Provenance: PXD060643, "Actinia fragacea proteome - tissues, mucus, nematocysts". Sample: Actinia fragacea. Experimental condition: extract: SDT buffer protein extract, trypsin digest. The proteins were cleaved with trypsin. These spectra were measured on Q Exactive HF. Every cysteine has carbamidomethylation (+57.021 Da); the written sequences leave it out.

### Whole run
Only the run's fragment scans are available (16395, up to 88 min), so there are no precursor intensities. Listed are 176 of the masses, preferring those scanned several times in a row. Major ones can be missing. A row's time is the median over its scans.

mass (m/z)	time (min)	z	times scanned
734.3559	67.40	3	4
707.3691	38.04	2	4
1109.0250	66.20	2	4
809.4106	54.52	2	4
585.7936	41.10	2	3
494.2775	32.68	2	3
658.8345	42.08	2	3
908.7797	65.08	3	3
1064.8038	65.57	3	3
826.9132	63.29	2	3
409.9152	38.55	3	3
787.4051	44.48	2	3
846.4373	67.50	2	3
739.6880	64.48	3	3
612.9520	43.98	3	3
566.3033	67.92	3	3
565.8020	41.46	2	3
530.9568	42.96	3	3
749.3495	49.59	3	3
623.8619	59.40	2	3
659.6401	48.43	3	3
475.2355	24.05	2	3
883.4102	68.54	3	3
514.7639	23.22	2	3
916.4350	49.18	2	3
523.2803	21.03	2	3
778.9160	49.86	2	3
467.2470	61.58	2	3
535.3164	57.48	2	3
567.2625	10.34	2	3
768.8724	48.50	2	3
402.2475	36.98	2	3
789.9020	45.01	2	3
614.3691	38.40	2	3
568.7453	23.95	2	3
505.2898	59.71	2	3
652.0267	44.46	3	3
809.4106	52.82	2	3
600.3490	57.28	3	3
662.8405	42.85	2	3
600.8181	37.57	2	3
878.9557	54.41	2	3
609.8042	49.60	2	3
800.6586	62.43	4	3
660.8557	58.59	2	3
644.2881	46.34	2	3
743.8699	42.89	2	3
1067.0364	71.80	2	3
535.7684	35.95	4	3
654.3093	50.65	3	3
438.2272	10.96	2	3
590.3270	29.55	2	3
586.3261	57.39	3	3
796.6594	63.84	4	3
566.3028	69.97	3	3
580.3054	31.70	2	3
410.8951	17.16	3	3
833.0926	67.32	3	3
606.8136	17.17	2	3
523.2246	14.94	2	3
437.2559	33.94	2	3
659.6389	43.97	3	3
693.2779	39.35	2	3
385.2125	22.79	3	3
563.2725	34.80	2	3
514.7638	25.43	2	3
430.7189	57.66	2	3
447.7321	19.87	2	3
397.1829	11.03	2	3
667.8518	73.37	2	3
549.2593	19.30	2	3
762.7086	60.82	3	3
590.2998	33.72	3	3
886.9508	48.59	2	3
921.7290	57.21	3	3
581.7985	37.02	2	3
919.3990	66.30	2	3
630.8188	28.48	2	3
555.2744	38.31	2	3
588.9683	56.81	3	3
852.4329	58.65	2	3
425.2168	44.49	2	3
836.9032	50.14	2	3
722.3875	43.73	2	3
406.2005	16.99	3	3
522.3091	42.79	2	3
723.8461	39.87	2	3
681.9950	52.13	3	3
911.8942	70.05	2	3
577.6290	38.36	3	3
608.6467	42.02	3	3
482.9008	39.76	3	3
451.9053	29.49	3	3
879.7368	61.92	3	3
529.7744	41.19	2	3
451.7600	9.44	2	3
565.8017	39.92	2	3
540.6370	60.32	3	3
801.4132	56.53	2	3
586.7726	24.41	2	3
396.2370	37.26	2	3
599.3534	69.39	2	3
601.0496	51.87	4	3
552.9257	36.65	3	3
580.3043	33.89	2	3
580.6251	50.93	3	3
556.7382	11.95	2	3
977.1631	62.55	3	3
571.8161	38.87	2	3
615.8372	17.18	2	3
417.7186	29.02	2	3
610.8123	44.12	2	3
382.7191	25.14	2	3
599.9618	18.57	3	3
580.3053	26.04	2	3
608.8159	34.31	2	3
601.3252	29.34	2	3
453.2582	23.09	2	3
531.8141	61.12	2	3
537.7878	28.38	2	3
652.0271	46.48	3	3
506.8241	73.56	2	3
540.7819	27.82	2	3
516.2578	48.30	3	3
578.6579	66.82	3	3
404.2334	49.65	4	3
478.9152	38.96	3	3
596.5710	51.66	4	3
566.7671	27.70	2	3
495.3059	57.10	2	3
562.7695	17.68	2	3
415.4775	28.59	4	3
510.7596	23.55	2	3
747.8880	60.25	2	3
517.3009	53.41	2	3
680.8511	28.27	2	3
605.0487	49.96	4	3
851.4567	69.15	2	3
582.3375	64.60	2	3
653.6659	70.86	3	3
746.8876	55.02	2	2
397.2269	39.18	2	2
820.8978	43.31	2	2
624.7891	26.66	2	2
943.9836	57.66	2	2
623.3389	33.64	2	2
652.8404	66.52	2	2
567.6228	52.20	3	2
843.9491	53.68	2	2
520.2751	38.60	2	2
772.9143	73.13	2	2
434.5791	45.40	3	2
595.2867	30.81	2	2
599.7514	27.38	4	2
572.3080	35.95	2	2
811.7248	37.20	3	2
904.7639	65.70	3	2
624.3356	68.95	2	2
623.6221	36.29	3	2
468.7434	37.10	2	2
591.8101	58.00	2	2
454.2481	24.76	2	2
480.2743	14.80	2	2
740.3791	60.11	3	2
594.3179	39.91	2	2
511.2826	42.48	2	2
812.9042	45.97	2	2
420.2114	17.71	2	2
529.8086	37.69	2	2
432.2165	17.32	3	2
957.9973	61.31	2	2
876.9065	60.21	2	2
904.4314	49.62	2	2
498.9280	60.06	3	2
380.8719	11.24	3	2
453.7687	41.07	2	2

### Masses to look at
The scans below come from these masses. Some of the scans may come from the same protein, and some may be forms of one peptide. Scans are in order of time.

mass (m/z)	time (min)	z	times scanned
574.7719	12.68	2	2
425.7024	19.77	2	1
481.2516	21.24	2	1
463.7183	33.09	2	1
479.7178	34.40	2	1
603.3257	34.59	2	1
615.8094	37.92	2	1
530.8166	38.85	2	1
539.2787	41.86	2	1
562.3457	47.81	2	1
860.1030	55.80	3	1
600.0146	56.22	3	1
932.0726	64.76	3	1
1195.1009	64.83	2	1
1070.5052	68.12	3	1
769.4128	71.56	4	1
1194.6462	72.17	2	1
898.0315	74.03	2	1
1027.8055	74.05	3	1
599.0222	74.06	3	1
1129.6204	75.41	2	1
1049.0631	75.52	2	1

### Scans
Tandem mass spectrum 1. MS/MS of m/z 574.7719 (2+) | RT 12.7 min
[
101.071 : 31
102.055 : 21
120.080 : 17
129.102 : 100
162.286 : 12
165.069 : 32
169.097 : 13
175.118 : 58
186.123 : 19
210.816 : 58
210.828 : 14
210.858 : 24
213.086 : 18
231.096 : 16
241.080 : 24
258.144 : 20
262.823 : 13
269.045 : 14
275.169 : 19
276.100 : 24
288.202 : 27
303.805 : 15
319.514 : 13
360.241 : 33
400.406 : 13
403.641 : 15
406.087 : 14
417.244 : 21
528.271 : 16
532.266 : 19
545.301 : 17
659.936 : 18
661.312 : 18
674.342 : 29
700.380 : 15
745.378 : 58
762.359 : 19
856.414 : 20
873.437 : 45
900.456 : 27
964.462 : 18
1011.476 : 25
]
Marked peaks: y1 = 175.12, y2 = 288.20, y3 = 417.24, y4 = 545.30, y5 = 674.34, y6 = 745.38, y7 = 873.44, b2 = 276.10, y4-NH3 = 528.27, y7-NH3 = 856.41, imm Q = 101.07, imm E = 102.06
Sequences that fit:
1) M[Oxidation]QQAEQELR, probability 0.99
Protein: Endophilin-B1-like isoform X2 (LOC116304926, A0A6P8IXB0, Actinia tenebrosa)

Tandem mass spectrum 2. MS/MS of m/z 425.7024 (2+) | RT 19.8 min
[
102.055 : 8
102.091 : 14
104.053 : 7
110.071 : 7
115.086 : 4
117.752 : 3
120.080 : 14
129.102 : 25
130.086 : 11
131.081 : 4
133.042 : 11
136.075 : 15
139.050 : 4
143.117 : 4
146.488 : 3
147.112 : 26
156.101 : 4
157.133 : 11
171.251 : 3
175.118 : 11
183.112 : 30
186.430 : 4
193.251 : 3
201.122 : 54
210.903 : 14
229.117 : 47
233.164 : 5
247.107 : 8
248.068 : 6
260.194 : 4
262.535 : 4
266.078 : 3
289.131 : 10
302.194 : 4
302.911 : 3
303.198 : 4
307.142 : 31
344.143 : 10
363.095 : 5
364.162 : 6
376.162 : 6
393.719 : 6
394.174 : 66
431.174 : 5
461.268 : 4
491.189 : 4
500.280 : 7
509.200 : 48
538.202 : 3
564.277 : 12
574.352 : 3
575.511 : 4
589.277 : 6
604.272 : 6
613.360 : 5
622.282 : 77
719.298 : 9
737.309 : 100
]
Marked peaks: y1 = 147.11, y2 = 307.14, y3 = 394.17, y4 = 509.20, y5 = 622.28, y6 = 737.31, b2 = 229.12, y1-H2O = 129.10, y1-NH3 = 130.09, y2-H2O = 289.13, y3-H2O = 376.16, y4-H2O = 491.19, y5-H2O = 604.27, y6-H2O = 719.30, a2 = 201.12, int(SC) = 248.07, int(DLD) = 344.14, int(DSC) = 363.10, int(DLDS) = 431.17, imm C(cam) = 133.04
Sequences that fit:
1) LDLDSCK, probability 0.99
Protein: Endophilin-B1-like isoform X2 (LOC116304926, A0A6P8IXB0, Actinia tenebrosa)

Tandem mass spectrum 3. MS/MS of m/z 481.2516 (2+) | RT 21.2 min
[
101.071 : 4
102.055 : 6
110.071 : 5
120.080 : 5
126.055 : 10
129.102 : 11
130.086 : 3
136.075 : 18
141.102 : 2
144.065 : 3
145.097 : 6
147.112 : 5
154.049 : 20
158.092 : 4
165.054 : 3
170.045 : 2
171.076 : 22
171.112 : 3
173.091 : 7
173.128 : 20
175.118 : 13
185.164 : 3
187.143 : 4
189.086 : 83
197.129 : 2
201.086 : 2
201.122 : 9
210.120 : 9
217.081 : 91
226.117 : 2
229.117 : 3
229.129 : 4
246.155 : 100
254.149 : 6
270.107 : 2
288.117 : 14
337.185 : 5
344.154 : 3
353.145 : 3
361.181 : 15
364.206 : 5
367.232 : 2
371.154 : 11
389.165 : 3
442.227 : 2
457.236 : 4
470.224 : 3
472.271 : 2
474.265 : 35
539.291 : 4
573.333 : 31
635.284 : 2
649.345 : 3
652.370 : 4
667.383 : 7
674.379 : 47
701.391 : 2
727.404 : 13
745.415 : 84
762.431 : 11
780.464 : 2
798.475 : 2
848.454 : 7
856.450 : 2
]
Marked peaks: y1 = 175.12, y2 = 246.16, y3 = 361.18, y4 = 474.27, y5 = 573.33, y6 = 674.38, y7 = 745.42, b2 = 217.08, b3 = 288.12, b4 = 389.17, y1-NH3 = 158.09, y2-NH3 = 229.13, y3-NH3 = 344.15, y4-NH3 = 457.24, y7-H2O = 727.40, y7-H2O(2+) = 364.21, y8-H2O = 856.45, b3-H2O = 270.11, b4-H2O = 371.15, b5-H2O = 470.22, a2 = 189.09, int(AT-CO) = 145.10, int(AT) = 173.09, int(TV-CO) = 173.13, int(EA) = 201.09, int(TV) = 201.12, int(LD) = 229.12, imm E = 102.06
Sequences that fit:
1) SEATVLDAR, probability 0.99
Protein: Endophilin-B1-like isoform X2 (LOC116304926, A0A6P8IXB0, Actinia tenebrosa)

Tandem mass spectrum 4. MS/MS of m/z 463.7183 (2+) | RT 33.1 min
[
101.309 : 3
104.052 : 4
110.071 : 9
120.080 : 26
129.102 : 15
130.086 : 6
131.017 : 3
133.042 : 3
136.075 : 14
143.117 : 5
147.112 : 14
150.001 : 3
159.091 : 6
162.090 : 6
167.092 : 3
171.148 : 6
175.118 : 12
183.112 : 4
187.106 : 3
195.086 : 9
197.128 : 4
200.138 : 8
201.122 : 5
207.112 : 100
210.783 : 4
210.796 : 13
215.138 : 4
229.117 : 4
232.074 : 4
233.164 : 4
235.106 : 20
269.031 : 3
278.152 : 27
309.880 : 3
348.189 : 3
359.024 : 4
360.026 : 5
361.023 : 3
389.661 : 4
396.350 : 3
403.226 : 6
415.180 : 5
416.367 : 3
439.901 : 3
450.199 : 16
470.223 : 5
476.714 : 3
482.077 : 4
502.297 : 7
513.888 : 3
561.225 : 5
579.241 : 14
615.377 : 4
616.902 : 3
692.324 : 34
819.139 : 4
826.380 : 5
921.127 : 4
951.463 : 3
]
Marked peaks: y1 = 147.11, y2 = 278.15, y4 = 450.20, y5 = 579.24, y6 = 692.32, b2 = 235.11, b3 = 348.19, y1-H2O = 129.10, y1-NH3 = 130.09, y5-H2O = 561.23, a2 = 207.11, int(LEGD) = 415.18, imm M = 104.05, imm F = 120.08
Sequences that fit:
1) SFLEGDMK, probability 0.99
Protein: Endophilin-B1-like isoform X2 (LOC116304926, A0A6P8IXB0, Actinia tenebrosa)

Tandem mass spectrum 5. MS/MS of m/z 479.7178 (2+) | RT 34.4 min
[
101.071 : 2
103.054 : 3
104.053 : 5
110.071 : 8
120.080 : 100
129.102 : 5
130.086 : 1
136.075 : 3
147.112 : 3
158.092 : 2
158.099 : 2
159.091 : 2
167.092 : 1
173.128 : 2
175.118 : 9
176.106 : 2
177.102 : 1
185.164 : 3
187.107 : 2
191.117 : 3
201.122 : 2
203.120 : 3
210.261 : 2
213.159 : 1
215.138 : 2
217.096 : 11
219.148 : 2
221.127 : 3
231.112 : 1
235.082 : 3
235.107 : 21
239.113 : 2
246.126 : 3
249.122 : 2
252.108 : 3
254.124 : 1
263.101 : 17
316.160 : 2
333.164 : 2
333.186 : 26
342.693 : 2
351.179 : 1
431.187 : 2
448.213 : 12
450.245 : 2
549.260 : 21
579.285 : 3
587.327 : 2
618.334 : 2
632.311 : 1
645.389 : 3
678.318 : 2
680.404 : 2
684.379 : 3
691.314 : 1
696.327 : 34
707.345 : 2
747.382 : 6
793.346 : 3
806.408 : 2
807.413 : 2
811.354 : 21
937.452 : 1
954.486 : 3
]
Marked peaks: y1 = 175.12, y3 = 333.19, y4 = 448.21, y5 = 549.26, y6 = 696.33, y7 = 811.35, b2 = 263.10, y1-NH3 = 158.09, y3-NH3 = 316.16, y4-NH3 = 431.19, y6-H2O = 678.32, y7-H2O = 793.35, a2 = 235.11, int(FT-CO) = 221.13, int(FT-H2O) = 231.11, int(FT) = 249.12, imm F = 120.08
Sequences that fit:
1) FDFTDGTR, probability 0.99
Protein: Uncharacterized protein LOC116289889 (LOC116289889, A0A6P8HJ35, Actinia tenebrosa)

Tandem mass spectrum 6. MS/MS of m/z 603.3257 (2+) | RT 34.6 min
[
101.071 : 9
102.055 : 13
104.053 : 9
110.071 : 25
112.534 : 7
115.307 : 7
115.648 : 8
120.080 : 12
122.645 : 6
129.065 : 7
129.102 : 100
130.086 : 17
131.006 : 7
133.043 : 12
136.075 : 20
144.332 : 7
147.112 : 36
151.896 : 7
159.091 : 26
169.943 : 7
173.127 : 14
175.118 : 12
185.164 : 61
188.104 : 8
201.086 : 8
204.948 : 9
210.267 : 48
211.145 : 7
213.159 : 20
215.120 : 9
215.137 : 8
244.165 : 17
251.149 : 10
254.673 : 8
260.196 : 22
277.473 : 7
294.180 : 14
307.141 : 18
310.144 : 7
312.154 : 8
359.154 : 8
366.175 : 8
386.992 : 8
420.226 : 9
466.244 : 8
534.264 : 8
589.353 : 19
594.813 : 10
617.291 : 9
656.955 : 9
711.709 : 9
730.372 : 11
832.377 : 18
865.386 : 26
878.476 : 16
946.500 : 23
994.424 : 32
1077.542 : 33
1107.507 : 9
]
Marked peaks: y1 = 147.11, y2 = 260.20, y5 = 589.35, y8 = 946.50, y9 = 1077.54, b5 = 617.29, b6 = 730.37, y1-H2O = 129.10, y1-NH3 = 130.09, precursor-NH3(2+) = 594.81, imm E = 102.06, imm M = 104.05
Sequences that fit:
1) KMEEVLSELK, probability 0.99
Protein: Malate dehydrogenase (LOC116287870, A0A6P8H4G2, Actinia tenebrosa)

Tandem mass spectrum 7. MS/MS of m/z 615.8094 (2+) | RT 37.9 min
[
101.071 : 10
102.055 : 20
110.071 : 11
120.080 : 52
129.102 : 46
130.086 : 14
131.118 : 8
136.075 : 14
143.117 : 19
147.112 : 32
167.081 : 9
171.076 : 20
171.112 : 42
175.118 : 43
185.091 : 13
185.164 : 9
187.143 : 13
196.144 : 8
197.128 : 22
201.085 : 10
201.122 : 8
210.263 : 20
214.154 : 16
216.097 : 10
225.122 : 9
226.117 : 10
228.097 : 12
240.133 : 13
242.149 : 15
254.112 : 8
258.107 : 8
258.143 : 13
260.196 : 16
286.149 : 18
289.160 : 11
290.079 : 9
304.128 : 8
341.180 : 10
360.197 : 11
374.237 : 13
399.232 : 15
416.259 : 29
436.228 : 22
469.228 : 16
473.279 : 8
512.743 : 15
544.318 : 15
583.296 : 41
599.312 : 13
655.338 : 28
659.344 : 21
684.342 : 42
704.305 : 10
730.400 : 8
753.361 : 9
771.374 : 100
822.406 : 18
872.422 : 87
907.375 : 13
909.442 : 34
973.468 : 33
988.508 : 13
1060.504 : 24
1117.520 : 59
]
Marked peaks: y1 = 175.12, y2 = 289.16, y3 = 436.23, y4 = 583.30, y5 = 684.34, y6 = 771.37, y7 = 872.42, y8 = 973.47, y9 = 1060.50, y10 = 1117.52, b2 = 171.11, b3 = 258.14, y6-H2O = 753.36, b3-H2O = 240.13, b4-H2O = 341.18, a2 = 143.12, imm F = 120.08
Sequences that fit:
1) LGSTTSTFFNR, probability 0.99
Protein: Endophilin-B1-like isoform X2 (LOC116304926, A0A6P8IXB0, Actinia tenebrosa)

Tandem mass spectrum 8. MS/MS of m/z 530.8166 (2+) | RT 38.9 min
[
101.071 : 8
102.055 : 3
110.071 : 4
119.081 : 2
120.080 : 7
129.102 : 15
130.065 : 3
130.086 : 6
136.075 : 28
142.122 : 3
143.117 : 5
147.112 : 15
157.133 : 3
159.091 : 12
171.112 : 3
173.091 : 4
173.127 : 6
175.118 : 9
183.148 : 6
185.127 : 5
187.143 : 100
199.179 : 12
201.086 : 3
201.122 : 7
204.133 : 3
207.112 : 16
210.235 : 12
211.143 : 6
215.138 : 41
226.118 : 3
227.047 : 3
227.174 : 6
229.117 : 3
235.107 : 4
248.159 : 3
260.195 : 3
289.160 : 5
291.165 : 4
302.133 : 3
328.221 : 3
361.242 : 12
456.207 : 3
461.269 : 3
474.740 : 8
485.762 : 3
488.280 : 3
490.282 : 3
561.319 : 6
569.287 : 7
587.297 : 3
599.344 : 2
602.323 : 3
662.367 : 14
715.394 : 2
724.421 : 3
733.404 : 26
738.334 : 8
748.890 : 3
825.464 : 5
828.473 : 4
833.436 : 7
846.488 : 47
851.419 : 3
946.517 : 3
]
Marked peaks: y1 = 147.11, y2 = 260.20, y3 = 361.24, y4 = 490.28, y5 = 561.32, y6 = 662.37, y7 = 733.40, y8 = 846.49, b2 = 215.14, b3 = 328.22, y1-H2O = 129.10, y1-NH3 = 130.09, y7-H2O = 715.39, y8-H2O = 828.47, a2 = 187.14, int(LA-CO) = 157.13, int(AT) = 173.09, int(LA) = 185.13, int(IL-CO) = 199.18, int(AE) = 201.09, int(IL) = 227.17, int(TAE) = 302.13, imm E = 102.06
Sequences that fit:
1) TILATAETLK, probability 0.99
Protein: Myb-like protein X (LOC116293919, A0A6P8HNM3, Actinia tenebrosa)

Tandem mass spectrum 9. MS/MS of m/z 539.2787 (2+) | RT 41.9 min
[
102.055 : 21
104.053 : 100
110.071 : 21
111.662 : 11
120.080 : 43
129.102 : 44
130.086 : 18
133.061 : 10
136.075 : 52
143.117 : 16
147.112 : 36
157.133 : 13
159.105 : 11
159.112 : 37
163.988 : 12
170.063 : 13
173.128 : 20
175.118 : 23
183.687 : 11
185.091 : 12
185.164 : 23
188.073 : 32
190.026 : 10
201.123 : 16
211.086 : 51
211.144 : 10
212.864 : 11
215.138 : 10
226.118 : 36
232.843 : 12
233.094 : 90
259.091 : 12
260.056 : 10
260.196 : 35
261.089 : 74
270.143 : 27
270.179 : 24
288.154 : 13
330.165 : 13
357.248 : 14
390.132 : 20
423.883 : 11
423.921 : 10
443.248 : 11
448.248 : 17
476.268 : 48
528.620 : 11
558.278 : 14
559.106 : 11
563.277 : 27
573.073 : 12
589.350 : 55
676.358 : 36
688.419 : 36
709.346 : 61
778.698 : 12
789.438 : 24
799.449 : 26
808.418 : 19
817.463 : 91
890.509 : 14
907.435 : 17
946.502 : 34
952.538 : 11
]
Relative to scan 6, this peptide measures about 128.09 Da lighter. Recurring here: that scan's y1, y2, y5 and y8.
Marked peaks: y1 = 147.11, y2 = 260.20, y4 = 476.27, y5 = 589.35, y6 = 688.42, y7 = 817.46, y8 = 946.50, b2 = 261.09, b3 = 390.13, y1-H2O = 129.10, y1-NH3 = 130.09, y7-H2O = 799.45, a2 = 233.09, int(LSE) = 330.17, int(LSEL) = 443.25, imm E = 102.06, imm M = 104.05
Sequences that fit:
1) MEEVLSELK, probability 0.99
Protein: Malate dehydrogenase (LOC116287870, A0A6P8H4G2, Actinia tenebrosa)

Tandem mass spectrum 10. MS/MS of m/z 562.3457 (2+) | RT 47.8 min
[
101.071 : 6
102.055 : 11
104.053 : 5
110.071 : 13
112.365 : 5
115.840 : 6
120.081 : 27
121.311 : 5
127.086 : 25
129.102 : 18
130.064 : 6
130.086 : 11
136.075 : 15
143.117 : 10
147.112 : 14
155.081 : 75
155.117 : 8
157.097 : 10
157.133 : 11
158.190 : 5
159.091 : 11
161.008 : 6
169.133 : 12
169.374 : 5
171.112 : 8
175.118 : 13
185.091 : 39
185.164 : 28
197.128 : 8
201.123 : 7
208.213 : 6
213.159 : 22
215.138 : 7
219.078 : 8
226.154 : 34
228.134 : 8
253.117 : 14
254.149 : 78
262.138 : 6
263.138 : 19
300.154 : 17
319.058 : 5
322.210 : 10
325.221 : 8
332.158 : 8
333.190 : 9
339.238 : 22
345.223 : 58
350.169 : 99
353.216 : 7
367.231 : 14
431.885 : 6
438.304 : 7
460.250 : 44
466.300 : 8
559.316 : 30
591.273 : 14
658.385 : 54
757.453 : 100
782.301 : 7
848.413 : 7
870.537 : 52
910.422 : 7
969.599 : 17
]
Marked peaks: y1 = 175.12, y3 = 345.22, y4 = 460.25, y5 = 559.32, y6 = 658.39, y7 = 757.45, y8 = 870.54, y9 = 969.60, b2 = 155.08, b3 = 254.15, b4 = 367.23, b5 = 466.30, a2 = 127.09, a3 = 226.15, a4 = 339.24, a5 = 438.30, int(GI-CO) = 143.12, int(PV-CO) = 169.13, int(GI) = 171.11, int(VI-CO) = 185.16, int(PV) = 197.13, int(VI) = 213.16
Sequences that fit:
1) GPVIVVVN[Deamidated]GIR, probability 0.99
Protein: Plexin-A4-like (LOC116299887, A0A6P8IDP2, Actinia tenebrosa)

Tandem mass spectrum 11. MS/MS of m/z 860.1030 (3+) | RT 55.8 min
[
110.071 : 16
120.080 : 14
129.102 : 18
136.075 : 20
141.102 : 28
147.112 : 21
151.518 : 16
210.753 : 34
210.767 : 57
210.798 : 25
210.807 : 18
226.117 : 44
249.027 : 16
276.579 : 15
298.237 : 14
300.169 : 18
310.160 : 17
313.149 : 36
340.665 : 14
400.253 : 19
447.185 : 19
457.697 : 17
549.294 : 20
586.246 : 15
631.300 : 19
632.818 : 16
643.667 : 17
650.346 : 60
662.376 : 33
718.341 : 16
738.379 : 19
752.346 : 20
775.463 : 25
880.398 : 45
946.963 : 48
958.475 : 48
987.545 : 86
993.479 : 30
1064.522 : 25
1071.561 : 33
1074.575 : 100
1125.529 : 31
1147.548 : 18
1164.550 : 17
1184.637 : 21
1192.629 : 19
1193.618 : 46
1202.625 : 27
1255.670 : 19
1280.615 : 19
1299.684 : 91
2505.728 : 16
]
Marked peaks: y5 = 549.29, y6 = 662.38, y7 = 775.46, y9 = 987.55, y10 = 1074.58, y11 = 1202.63, y12 = 1299.68, y12(2+) = 650.35, y22(2+) = 1192.63, b7 = 752.35, b8 = 880.40, b9 = 993.48, b10 = 1064.52, y11-H2O = 1184.64, b11-H2O = 1147.55, b12-H2O(2+) = 631.30, int(PQ) = 226.12, int(TNP) = 313.15, imm H = 110.07
Sequences that fit:
1) GHNGWVTQIATNPQSPDIILSSSR, probability 0.99
Protein: Small ribosomal subunit protein RACK1 (LOC116294139, A0A6P8HXZ7, Actinia tenebrosa)

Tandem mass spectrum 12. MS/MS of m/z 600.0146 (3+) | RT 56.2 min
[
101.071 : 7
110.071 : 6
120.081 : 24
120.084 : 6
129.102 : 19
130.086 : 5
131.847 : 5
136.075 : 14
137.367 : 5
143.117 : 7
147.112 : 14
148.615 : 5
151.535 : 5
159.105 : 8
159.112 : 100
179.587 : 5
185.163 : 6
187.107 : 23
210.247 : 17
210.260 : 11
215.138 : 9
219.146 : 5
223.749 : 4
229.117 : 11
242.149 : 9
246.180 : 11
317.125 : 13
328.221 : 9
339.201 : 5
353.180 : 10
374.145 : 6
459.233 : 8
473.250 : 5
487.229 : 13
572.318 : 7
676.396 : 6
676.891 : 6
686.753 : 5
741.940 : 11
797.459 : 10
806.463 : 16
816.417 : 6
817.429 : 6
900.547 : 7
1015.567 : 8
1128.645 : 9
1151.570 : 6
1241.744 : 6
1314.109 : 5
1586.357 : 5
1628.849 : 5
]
Marked peaks: y1 = 147.11, y2 = 246.18, y8 = 900.55, y9 = 1015.57, y10 = 1128.65, y11 = 1241.74, y13(2+) = 741.94, y14(2+) = 806.46, b2 = 187.11, y1-H2O = 129.10, y1-NH3 = 130.09, y12-H2O(2+) = 676.40, y12-NH3(2+) = 676.89, y14-H2O(2+) = 797.46, a2 = 159.11, int(VE) = 229.12, int(LQ) = 242.15, imm Q = 101.07
Sequences that fit:
1) SVELQLLDKEGNLIVK, probability 0.99
Protein: Tubulin-folding cofactor B-like (LOC116292712, A0A6P8HHQ1, Actinia tenebrosa)

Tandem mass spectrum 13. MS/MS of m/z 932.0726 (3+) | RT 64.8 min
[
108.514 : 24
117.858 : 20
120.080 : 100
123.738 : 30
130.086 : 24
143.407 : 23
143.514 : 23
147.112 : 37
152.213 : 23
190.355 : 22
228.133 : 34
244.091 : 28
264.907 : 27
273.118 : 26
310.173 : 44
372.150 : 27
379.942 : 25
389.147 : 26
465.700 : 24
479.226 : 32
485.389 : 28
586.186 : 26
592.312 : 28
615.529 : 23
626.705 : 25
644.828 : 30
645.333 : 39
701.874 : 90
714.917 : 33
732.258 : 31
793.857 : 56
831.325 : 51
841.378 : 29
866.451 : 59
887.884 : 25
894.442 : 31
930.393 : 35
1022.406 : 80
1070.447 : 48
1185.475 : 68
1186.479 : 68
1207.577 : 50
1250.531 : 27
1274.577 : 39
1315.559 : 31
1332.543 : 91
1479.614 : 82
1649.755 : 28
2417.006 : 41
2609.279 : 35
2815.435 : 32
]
Marked peaks: y1 = 147.11, y2 = 310.17, y7 = 841.38, y9 = 1070.45, y10 = 1185.48, y11 = 1332.54, y12 = 1479.61, b2 = 244.09, b3 = 372.15, b6 = 732.26, b7 = 831.33, b8 = 930.39, y1-NH3 = 130.09, b5-NH3 = 586.19, int(ASN) = 273.12, int(CEV) = 389.15, imm F = 120.08, y10 13C = 1186.48
Sequences that fit:
1) NEQACEVVASNIFFDDNTCGNVYK, probability 0.99
Protein: Cuticle collagen 1-like (LOC116299669, A0A6P8IDG1, Actinia tenebrosa)

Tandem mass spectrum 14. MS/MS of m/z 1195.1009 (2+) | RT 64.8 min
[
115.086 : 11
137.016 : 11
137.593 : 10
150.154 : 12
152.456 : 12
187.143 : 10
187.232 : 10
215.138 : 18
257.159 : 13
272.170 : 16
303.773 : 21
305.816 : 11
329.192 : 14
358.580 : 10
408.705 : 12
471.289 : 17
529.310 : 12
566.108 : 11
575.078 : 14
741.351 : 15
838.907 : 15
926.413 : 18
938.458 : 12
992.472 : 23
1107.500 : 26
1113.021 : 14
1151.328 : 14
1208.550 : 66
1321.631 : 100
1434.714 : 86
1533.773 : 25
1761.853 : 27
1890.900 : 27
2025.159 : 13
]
Marked peaks: y2 = 272.17, y3 = 329.19, y5 = 529.31, y9 = 992.47, y10 = 1107.50, y11 = 1208.55, y12 = 1321.63, y13 = 1434.71, y14 = 1533.77, y16 = 1761.85, y17 = 1890.90, b2 = 215.14, b10-NH3 = 938.46, a2 = 187.14
Sequences that fit:
1) TIAGGVENNVIITDNFSDLSGPR, probability 0.99
Protein: Uncharacterized protein LOC116289889 (LOC116289889, A0A6P8HJ35, Actinia tenebrosa)

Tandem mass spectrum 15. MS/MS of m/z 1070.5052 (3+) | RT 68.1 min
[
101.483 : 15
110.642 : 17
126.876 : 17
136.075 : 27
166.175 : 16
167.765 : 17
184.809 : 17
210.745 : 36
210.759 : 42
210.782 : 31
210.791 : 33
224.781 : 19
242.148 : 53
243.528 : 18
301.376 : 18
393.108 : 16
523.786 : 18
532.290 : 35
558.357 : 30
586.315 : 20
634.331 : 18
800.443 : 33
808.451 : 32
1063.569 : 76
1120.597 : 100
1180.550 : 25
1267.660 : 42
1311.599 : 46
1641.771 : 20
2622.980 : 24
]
Marked peaks: y6 = 558.36, y8 = 808.45, y11 = 1063.57, y11(2+) = 532.29, y12 = 1120.60, y13 = 1267.66, y13(2+) = 634.33, b5 = 586.32, b7 = 800.44, b10 = 1180.55, b11 = 1311.60, int(GAL) = 242.15, imm Y = 136.08
Sequences that fit:
1) KTNLETLGCYMSETGQEFGPGTSYGGALIK, probability 0.90
Protein: Endophilin-B1-like isoform X2 (LOC116304926, A0A6P8IXB0, Actinia tenebrosa)

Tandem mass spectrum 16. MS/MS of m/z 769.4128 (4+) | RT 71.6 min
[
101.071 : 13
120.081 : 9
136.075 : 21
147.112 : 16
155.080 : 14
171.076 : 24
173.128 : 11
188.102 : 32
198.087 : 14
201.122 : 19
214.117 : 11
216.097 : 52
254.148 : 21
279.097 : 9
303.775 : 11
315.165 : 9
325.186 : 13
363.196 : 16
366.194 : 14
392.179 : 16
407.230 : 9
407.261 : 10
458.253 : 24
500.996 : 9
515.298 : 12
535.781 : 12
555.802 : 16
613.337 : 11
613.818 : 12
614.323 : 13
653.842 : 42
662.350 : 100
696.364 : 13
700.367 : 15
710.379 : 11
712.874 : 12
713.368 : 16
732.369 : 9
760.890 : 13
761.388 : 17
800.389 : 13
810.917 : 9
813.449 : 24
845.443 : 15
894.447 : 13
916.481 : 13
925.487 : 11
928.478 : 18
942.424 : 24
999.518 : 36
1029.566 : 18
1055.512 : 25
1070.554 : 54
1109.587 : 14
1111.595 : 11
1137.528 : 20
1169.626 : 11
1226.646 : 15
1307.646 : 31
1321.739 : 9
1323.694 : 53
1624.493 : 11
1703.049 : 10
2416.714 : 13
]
Marked peaks: y3 = 363.20, y5 = 613.34, y6 = 700.37, y7 = 813.45, y7(2+) = 407.23, y8 = 928.48, y9 = 999.52, y10 = 1070.55, y10(2+) = 535.78, y11 = 1169.63, y12 = 1226.65, y12(2+) = 613.82, y13 = 1323.69, y13(2+) = 662.35, y14(2+) = 712.87, b2 = 216.10, y15-H2O(2+) = 760.89, y15-NH3(2+) = 761.39, y16-NH3(2+) = 810.92, b2-H2O = 198.09, b7-NH3 = 732.37, b7-H2O(2+) = 366.19, b8-NH3 = 845.44, b9-NH3 = 916.48, b9-H2O(2+) = 458.25, b10-NH3 = 1029.57, b12-NH3 = 1307.65, b12-H2O(2+) = 653.84, b13-H2O(2+) = 710.38, a1 = 101.07, a2 = 188.10, int(PG) = 155.08, int(LS-CO) = 173.13, int(LS) = 201.12, int(VN) = 214.12, int(PGV) = 254.15, int(YD) = 279.10, int(VNT) = 315.17, int(PGVA) = 325.19, int(LYD) = 392.18, imm Y = 136.08, y12(2+) 13C = 614.32
Sequences that fit:
1) QSPLVSHLALYDIVNTPGVAADLSHISTR, probability 0.90
Protein: Malate dehydrogenase (LOC116287870, A0A6P8H4G2, Actinia tenebrosa)

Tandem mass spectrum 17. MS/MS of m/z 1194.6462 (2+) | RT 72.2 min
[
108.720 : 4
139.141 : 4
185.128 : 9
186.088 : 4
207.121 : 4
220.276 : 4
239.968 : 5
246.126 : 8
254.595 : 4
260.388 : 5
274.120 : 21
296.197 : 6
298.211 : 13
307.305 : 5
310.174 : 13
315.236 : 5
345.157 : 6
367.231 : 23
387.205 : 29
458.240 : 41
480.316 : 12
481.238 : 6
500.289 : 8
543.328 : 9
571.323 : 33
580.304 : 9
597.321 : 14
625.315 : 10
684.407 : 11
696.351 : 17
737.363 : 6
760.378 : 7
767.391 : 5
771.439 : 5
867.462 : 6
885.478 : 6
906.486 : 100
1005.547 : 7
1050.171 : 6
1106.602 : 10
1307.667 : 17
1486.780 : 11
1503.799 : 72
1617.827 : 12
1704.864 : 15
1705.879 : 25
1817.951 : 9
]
Marked peaks: y2 = 310.17, y5 = 625.32, y6 = 696.35, y8 = 906.49, y9 = 1005.55, y10 = 1106.60, y11(2+) = 597.32, y12 = 1307.67, y14 = 1503.80, y15 = 1617.83, y16 = 1704.86, y17 = 1817.95, b2 = 185.13, b3 = 298.21, b4 = 458.24, b5 = 571.32, b6 = 684.41, b7 = 771.44, b8 = 885.48, y14-NH3 = 1486.78, b8-H2O = 867.46, a5 = 543.33, int(IC-CO) = 246.13, int(IC) = 274.12, int(IIC) = 387.21, int(IICI) = 500.29, y16 13C = 1705.88
Sequences that fit:
1) AIICIISNPVNSTVPIASEVYK, probability 0.99
Protein: Malate dehydrogenase (LOC116287870, A0A6P8H4G2, Actinia tenebrosa)

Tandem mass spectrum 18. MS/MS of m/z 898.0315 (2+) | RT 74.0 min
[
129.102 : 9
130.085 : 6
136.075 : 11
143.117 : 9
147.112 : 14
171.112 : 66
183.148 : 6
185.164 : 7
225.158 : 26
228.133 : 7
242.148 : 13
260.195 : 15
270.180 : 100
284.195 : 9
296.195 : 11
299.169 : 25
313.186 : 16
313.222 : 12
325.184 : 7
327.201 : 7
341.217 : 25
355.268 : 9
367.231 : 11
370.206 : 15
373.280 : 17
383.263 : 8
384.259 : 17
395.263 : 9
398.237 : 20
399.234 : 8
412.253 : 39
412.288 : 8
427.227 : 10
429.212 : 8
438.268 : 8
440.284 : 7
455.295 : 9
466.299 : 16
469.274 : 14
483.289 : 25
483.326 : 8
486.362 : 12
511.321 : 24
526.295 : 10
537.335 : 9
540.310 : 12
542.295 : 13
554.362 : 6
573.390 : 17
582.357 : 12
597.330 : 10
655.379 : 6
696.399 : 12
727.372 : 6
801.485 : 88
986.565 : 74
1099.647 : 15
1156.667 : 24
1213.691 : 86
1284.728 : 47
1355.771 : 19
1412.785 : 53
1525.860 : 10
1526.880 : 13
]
Marked peaks: y1 = 147.11, y2 = 260.20, y3 = 373.28, y4 = 486.36, y5 = 573.39, y7 = 801.49, y9 = 986.57, y10 = 1099.65, y11 = 1156.67, y12 = 1213.69, y13 = 1284.73, y14 = 1355.77, y15 = 1412.79, y16 = 1525.86, b2 = 171.11, b3 = 270.18, b4 = 383.26, b5 = 440.28, b6 = 511.32, b7 = 582.36, b9 = 696.40, y1-H2O = 129.10, y1-NH3 = 130.09, y3-H2O = 355.27, a2 = 143.12, a5 = 412.29, a6 = 483.33, a7 = 554.36, int(GGI) = 228.13, int(LGA) = 242.15, int(AVL) = 284.20, int(IGQ) = 299.17, int(LGAA) = 313.19, int(AVLG) = 341.22, int(PMSL) = 429.21, int(PMSLL) = 542.30, int(PMSLLL) = 655.38
Sequences that fit:
1) VAVLGAAGGIGQPMSLLLK, probability 0.99
Protein: Malate dehydrogenase (LOC116287870, A0A6P8H4G2, Actinia tenebrosa)

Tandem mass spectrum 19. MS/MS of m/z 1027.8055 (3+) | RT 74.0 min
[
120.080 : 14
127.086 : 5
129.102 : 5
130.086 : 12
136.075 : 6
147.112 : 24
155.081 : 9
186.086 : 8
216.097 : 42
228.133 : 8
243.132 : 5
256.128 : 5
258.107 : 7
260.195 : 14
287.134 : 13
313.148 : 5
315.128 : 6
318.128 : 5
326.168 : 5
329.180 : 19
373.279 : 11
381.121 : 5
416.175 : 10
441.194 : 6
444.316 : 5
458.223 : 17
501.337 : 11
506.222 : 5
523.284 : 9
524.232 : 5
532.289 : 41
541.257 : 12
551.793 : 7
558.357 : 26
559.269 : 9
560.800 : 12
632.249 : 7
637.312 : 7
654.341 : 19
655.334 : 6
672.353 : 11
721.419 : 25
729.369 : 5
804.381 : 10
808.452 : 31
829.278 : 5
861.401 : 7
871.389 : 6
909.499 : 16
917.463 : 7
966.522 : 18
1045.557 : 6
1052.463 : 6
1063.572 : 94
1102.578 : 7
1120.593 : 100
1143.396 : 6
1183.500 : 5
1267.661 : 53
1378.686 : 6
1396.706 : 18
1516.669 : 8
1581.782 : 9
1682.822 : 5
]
Against scan 15, this peptide measures about 128.10 Da lighter. The peaks in common include that scan's y6, y8, y11, y11(2+), y12 and y13. Moved by the same mass: scan 15's b5 to 458.22 (b4 here), b7 to 672.35 (b6 here), b10 to 1052.46 (b9 here), b11 to 1183.50 (b10 here).
Marked peaks: y1 = 147.11, y2 = 260.20, y3 = 373.28, y4 = 444.32, y5 = 501.34, y6 = 558.36, y7 = 721.42, y8 = 808.45, y9 = 909.50, y10 = 966.52, y11 = 1063.57, y11(2+) = 532.29, y12 = 1120.59, y12(2+) = 560.80, y13 = 1267.66, y14 = 1396.71, y16 = 1581.78, y17 = 1682.82, b2 = 216.10, b3 = 329.18, b4 = 458.22, b5 = 559.27, b6 = 672.35, b7 = 729.37, b9 = 1052.46, b10 = 1183.50, y1-H2O = 129.10, y1-NH3 = 130.09, y11-H2O = 1045.56, y11-H2O(2+) = 523.28, y12-H2O = 1102.58, y12-H2O(2+) = 551.79, y14-H2O = 1378.69, b4-NH3 = 441.19, b5-H2O = 541.26, b6-H2O = 654.34, b8-H2O = 871.39, int(GP-CO) = 127.09, int(GP) = 155.08, int(GQ) = 186.09, int(NL) = 228.13, int(LE) = 243.13, int(PGT) = 256.13, int(QE) = 258.11, int(TGQ) = 287.13, int(GPGT) = 313.15, int(GQE) = 315.13, int(SET) = 318.13, int(GCY) = 381.12, int(ETGQ) = 416.18, int(PGTSY) = 506.22, imm F = 120.08, imm Y = 136.08
Sequences that fit:
1) TNLETLGCYMSETGQEFGPGTSYGGALIK, probability 0.90
Protein: Endophilin-B1-like isoform X2 (LOC116304926, A0A6P8IXB0, Actinia tenebrosa)

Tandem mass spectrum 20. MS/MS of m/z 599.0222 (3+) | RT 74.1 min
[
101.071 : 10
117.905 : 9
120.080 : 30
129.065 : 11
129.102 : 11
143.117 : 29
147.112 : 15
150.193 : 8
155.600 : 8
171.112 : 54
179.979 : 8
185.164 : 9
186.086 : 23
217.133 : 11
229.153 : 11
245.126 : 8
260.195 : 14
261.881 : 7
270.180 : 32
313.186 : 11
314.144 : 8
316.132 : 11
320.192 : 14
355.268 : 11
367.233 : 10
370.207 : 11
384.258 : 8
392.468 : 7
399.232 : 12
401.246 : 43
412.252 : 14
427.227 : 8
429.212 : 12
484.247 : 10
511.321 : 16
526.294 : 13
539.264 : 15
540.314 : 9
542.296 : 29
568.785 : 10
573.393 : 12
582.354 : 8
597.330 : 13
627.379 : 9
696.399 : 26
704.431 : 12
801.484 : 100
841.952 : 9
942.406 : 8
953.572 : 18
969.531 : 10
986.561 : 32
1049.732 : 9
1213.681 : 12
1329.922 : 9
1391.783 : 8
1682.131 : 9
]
The same neutral mass as scan 18, in a different charge state and at about the same time. Shared peaks include scan 18's b7, b9, y1, y2, y5, y7, y9 and y12.
Marked peaks: y1 = 147.11, y2 = 260.20, y5 = 573.39, y6 = 704.43, y7 = 801.48, y7(2+) = 401.25, y9 = 986.56, y12 = 1213.68, b2 = 171.11, b3 = 270.18, b6 = 511.32, b7 = 582.35, b9 = 696.40, y1-H2O = 129.10, y3-H2O = 355.27, y9-NH3 = 969.53, a2 = 143.12, int(GA) = 129.07, int(GQ) = 186.09, int(LGAA) = 313.19, int(PMS) = 316.13, int(PMSL) = 429.21, int(PMSLL) = 542.30, imm Q = 101.07
Sequences that fit:
1) VAVLGAAGGIGQPMSLLLK, probability 0.99
Protein: Malate dehydrogenase (LOC116287870, A0A6P8H4G2, Actinia tenebrosa)

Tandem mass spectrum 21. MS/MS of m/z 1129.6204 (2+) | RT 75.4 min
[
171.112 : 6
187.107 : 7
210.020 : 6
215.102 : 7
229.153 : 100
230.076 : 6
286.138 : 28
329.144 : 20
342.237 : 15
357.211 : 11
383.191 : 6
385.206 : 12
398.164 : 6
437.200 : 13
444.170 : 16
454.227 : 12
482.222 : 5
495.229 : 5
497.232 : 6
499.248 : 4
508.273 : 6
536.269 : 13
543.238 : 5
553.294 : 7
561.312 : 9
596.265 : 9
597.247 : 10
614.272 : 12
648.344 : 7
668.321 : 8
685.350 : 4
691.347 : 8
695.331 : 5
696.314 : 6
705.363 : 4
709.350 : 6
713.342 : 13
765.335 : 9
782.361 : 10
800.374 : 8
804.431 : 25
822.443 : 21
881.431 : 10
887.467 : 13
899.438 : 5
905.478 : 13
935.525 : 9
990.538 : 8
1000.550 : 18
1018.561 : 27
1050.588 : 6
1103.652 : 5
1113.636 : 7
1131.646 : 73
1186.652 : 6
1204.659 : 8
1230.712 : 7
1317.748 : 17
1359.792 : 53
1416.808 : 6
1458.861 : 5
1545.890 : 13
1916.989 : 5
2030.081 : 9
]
Marked peaks: y2 = 229.15, y3 = 342.24, y11 = 1050.59, y14 = 1359.79, y15 = 1458.86, y16 = 1545.89, b2 = 171.11, b3 = 286.14, b4 = 385.21, b5 = 499.25, b6 = 614.27, b7 = 713.34, b8 = 800.37, b9 = 899.44, b20 = 1916.99, b21 = 2030.08, b5-NH3 = 482.22, b6-H2O = 596.27, b6-NH3 = 597.25, b7-H2O = 695.33, b7-NH3 = 696.31, b8-H2O = 782.36, b9-H2O = 881.43, a4 = 357.21, a7 = 685.35, int(VS) = 187.11, int(DV) = 215.10, int(ND) = 230.08, int(DVN) = 329.14, int(DVND) = 444.17, int(PVIGGH) = 561.31
Sequences that fit:
1) GLDVNDVSVPVIGGHSGVTILPL, probability 0.99
Protein: Malate dehydrogenase (LOC116287870, A0A6P8H4G2, Actinia tenebrosa)

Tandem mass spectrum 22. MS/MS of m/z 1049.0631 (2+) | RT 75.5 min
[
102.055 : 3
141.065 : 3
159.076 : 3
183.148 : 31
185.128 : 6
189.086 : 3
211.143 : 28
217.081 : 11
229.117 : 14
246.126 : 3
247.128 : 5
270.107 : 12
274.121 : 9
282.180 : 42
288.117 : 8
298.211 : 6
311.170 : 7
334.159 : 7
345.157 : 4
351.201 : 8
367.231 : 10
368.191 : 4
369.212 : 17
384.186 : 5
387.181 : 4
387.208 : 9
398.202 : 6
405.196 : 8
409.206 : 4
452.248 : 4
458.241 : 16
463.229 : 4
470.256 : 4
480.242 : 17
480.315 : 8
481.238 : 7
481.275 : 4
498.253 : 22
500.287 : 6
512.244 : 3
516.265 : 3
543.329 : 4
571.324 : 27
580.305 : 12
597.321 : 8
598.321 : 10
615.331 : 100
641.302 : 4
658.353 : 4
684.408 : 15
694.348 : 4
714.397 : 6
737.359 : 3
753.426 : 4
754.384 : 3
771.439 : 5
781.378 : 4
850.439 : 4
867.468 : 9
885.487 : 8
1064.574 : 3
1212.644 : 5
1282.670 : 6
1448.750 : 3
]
Compared with scan 17, this peptide measures about 291.17 Da lighter. Shared peaks include that scan's b2, b3, b4, b5, b6, b7 and b8. Moved by the same mass: scan 17's y8 to 615.33 (y6 here), y9 to 714.40 (y7 here), y14 to 1212.64 (y12 here).
Marked peaks: y2 = 247.13, y3 = 334.16, y4 = 405.20, y6 = 615.33, y7 = 714.40, y12 = 1212.64, b2 = 185.13, b3 = 298.21, b4 = 458.24, b5 = 571.32, b6 = 684.41, b7 = 771.44, b8 = 885.49, b12 = 1282.67, y2-H2O = 229.12, y4-H2O = 387.18, y6-H2O = 597.32, b7-H2O = 753.43, b8-H2O = 867.47, b10-NH3 = 1064.57, a5 = 543.33, int(AS-H2O) = 141.07, int(AS) = 159.08, int(PI-CO) = 183.15, int(ST) = 189.09, int(PI) = 211.14, int(SE) = 217.08, int(IC-CO) = 246.13, int(ASE-H2O) = 270.11, int(IC) = 274.12, int(PIA) = 282.18, int(ASE) = 288.12, int(NPV) = 311.17, int(PIAS) = 369.21, int(SNPV) = 398.20, int(PIASE) = 498.25, int(IICI) = 500.29, int(PVNSTV) = 598.32, imm E = 102.06
Sequences that fit:
1) AIICIISNPVNSTVPIASEV, probability 0.99
Protein: Malate dehydrogenase (LOC116287870, A0A6P8H4G2, Actinia tenebrosa)

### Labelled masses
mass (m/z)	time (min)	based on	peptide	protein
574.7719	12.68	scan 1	M[Oxidation]QQAEQELR	Endophilin-B1-like isoform X2 (A0A6P8IXB0)
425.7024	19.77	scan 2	LDLDSCK	Endophilin-B1-like isoform X2 (A0A6P8IXB0)
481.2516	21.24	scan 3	SEATVLDAR	Endophilin-B1-like isoform X2 (A0A6P8IXB0)
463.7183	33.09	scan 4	SFLEGDMK	Endophilin-B1-like isoform X2 (A0A6P8IXB0)
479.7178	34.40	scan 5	FDFTDGTR	Uncharacterized protein LOC116289889 (A0A6P8HJ35)
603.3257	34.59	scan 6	KMEEVLSELK	Malate dehydrogenase (A0A6P8H4G2)
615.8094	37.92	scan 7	LGSTTSTFFNR	Endophilin-B1-like isoform X2 (A0A6P8IXB0)
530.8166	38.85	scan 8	TILATAETLK	Myb-like protein X (A0A6P8HNM3)
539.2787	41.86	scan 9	MEEVLSELK	Malate dehydrogenase (A0A6P8H4G2)
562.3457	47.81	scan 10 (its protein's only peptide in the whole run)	GPVIVVVN[Deamidated]GIR	Plexin-A4-like (A0A6P8IDP2) (rests on one peptide)
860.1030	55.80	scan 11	GHNGWVTQIATNPQSPDIILSSSR	Small ribosomal subunit protein RACK1 (A0A6P8HXZ7)
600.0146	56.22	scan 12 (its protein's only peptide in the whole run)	SVELQLLDKEGNLIVK	Tubulin-folding cofactor B-like (A0A6P8HHQ1) (rests on one peptide)
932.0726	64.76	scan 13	NEQACEVVASNIFFDDNTCGNVYK	Cuticle collagen 1-like (A0A6P8IDG1)
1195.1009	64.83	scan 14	TIAGGVENNVIITDNFSDLSGPR	Uncharacterized protein LOC116289889 (A0A6P8HJ35)
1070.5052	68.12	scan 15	KTNLETLGCYMSETGQEFGPGTSYGGALIK	Endophilin-B1-like isoform X2 (A0A6P8IXB0)
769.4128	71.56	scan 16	QSPLVSHLALYDIVNTPGVAADLSHISTR	Malate dehydrogenase (A0A6P8H4G2)
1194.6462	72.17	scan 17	AIICIISNPVNSTVPIASEVYK	Malate dehydrogenase (A0A6P8H4G2)
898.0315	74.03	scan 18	VAVLGAAGGIGQPMSLLLK	Malate dehydrogenase (A0A6P8H4G2)
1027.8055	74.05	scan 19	TNLETLGCYMSETGQEFGPGTSYGGALIK	Endophilin-B1-like isoform X2 (A0A6P8IXB0)
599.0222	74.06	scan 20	VAVLGAAGGIGQPMSLLLK	Malate dehydrogenase (A0A6P8H4G2)
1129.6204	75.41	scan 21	GLDVNDVSVPVIGGHSGVTILPL	Malate dehydrogenase (A0A6P8H4G2)
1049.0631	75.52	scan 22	AIICIISNPVNSTVPIASEV	Malate dehydrogenase (A0A6P8H4G2)

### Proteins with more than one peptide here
- Scans 1, 2, 3, 4, 7, 15 and 19: 7 peptides of Endophilin-B1-like isoform X2 (LOC116304926, A0A6P8IXB0, Actinia tenebrosa). These scans cover residues 23-33, 45-53, 103-132, 161-168, 182-188 and 200-208 of its 359 residues.
- Scans 5 and 14: 2 peptides of Uncharacterized protein LOC116289889 (LOC116289889, A0A6P8HJ35, Actinia tenebrosa). These scans cover residues 225-232 and 344-366 of its 377 residues.
- Scans 6, 9, 16, 17, 18, 20, 21 and 22: 7 peptides of Malate dehydrogenase (LOC116287870, A0A6P8H4G2, Actinia tenebrosa). These scans cover residues 32-79, 140-161, 191-213 and 320-329 of its 341 residues.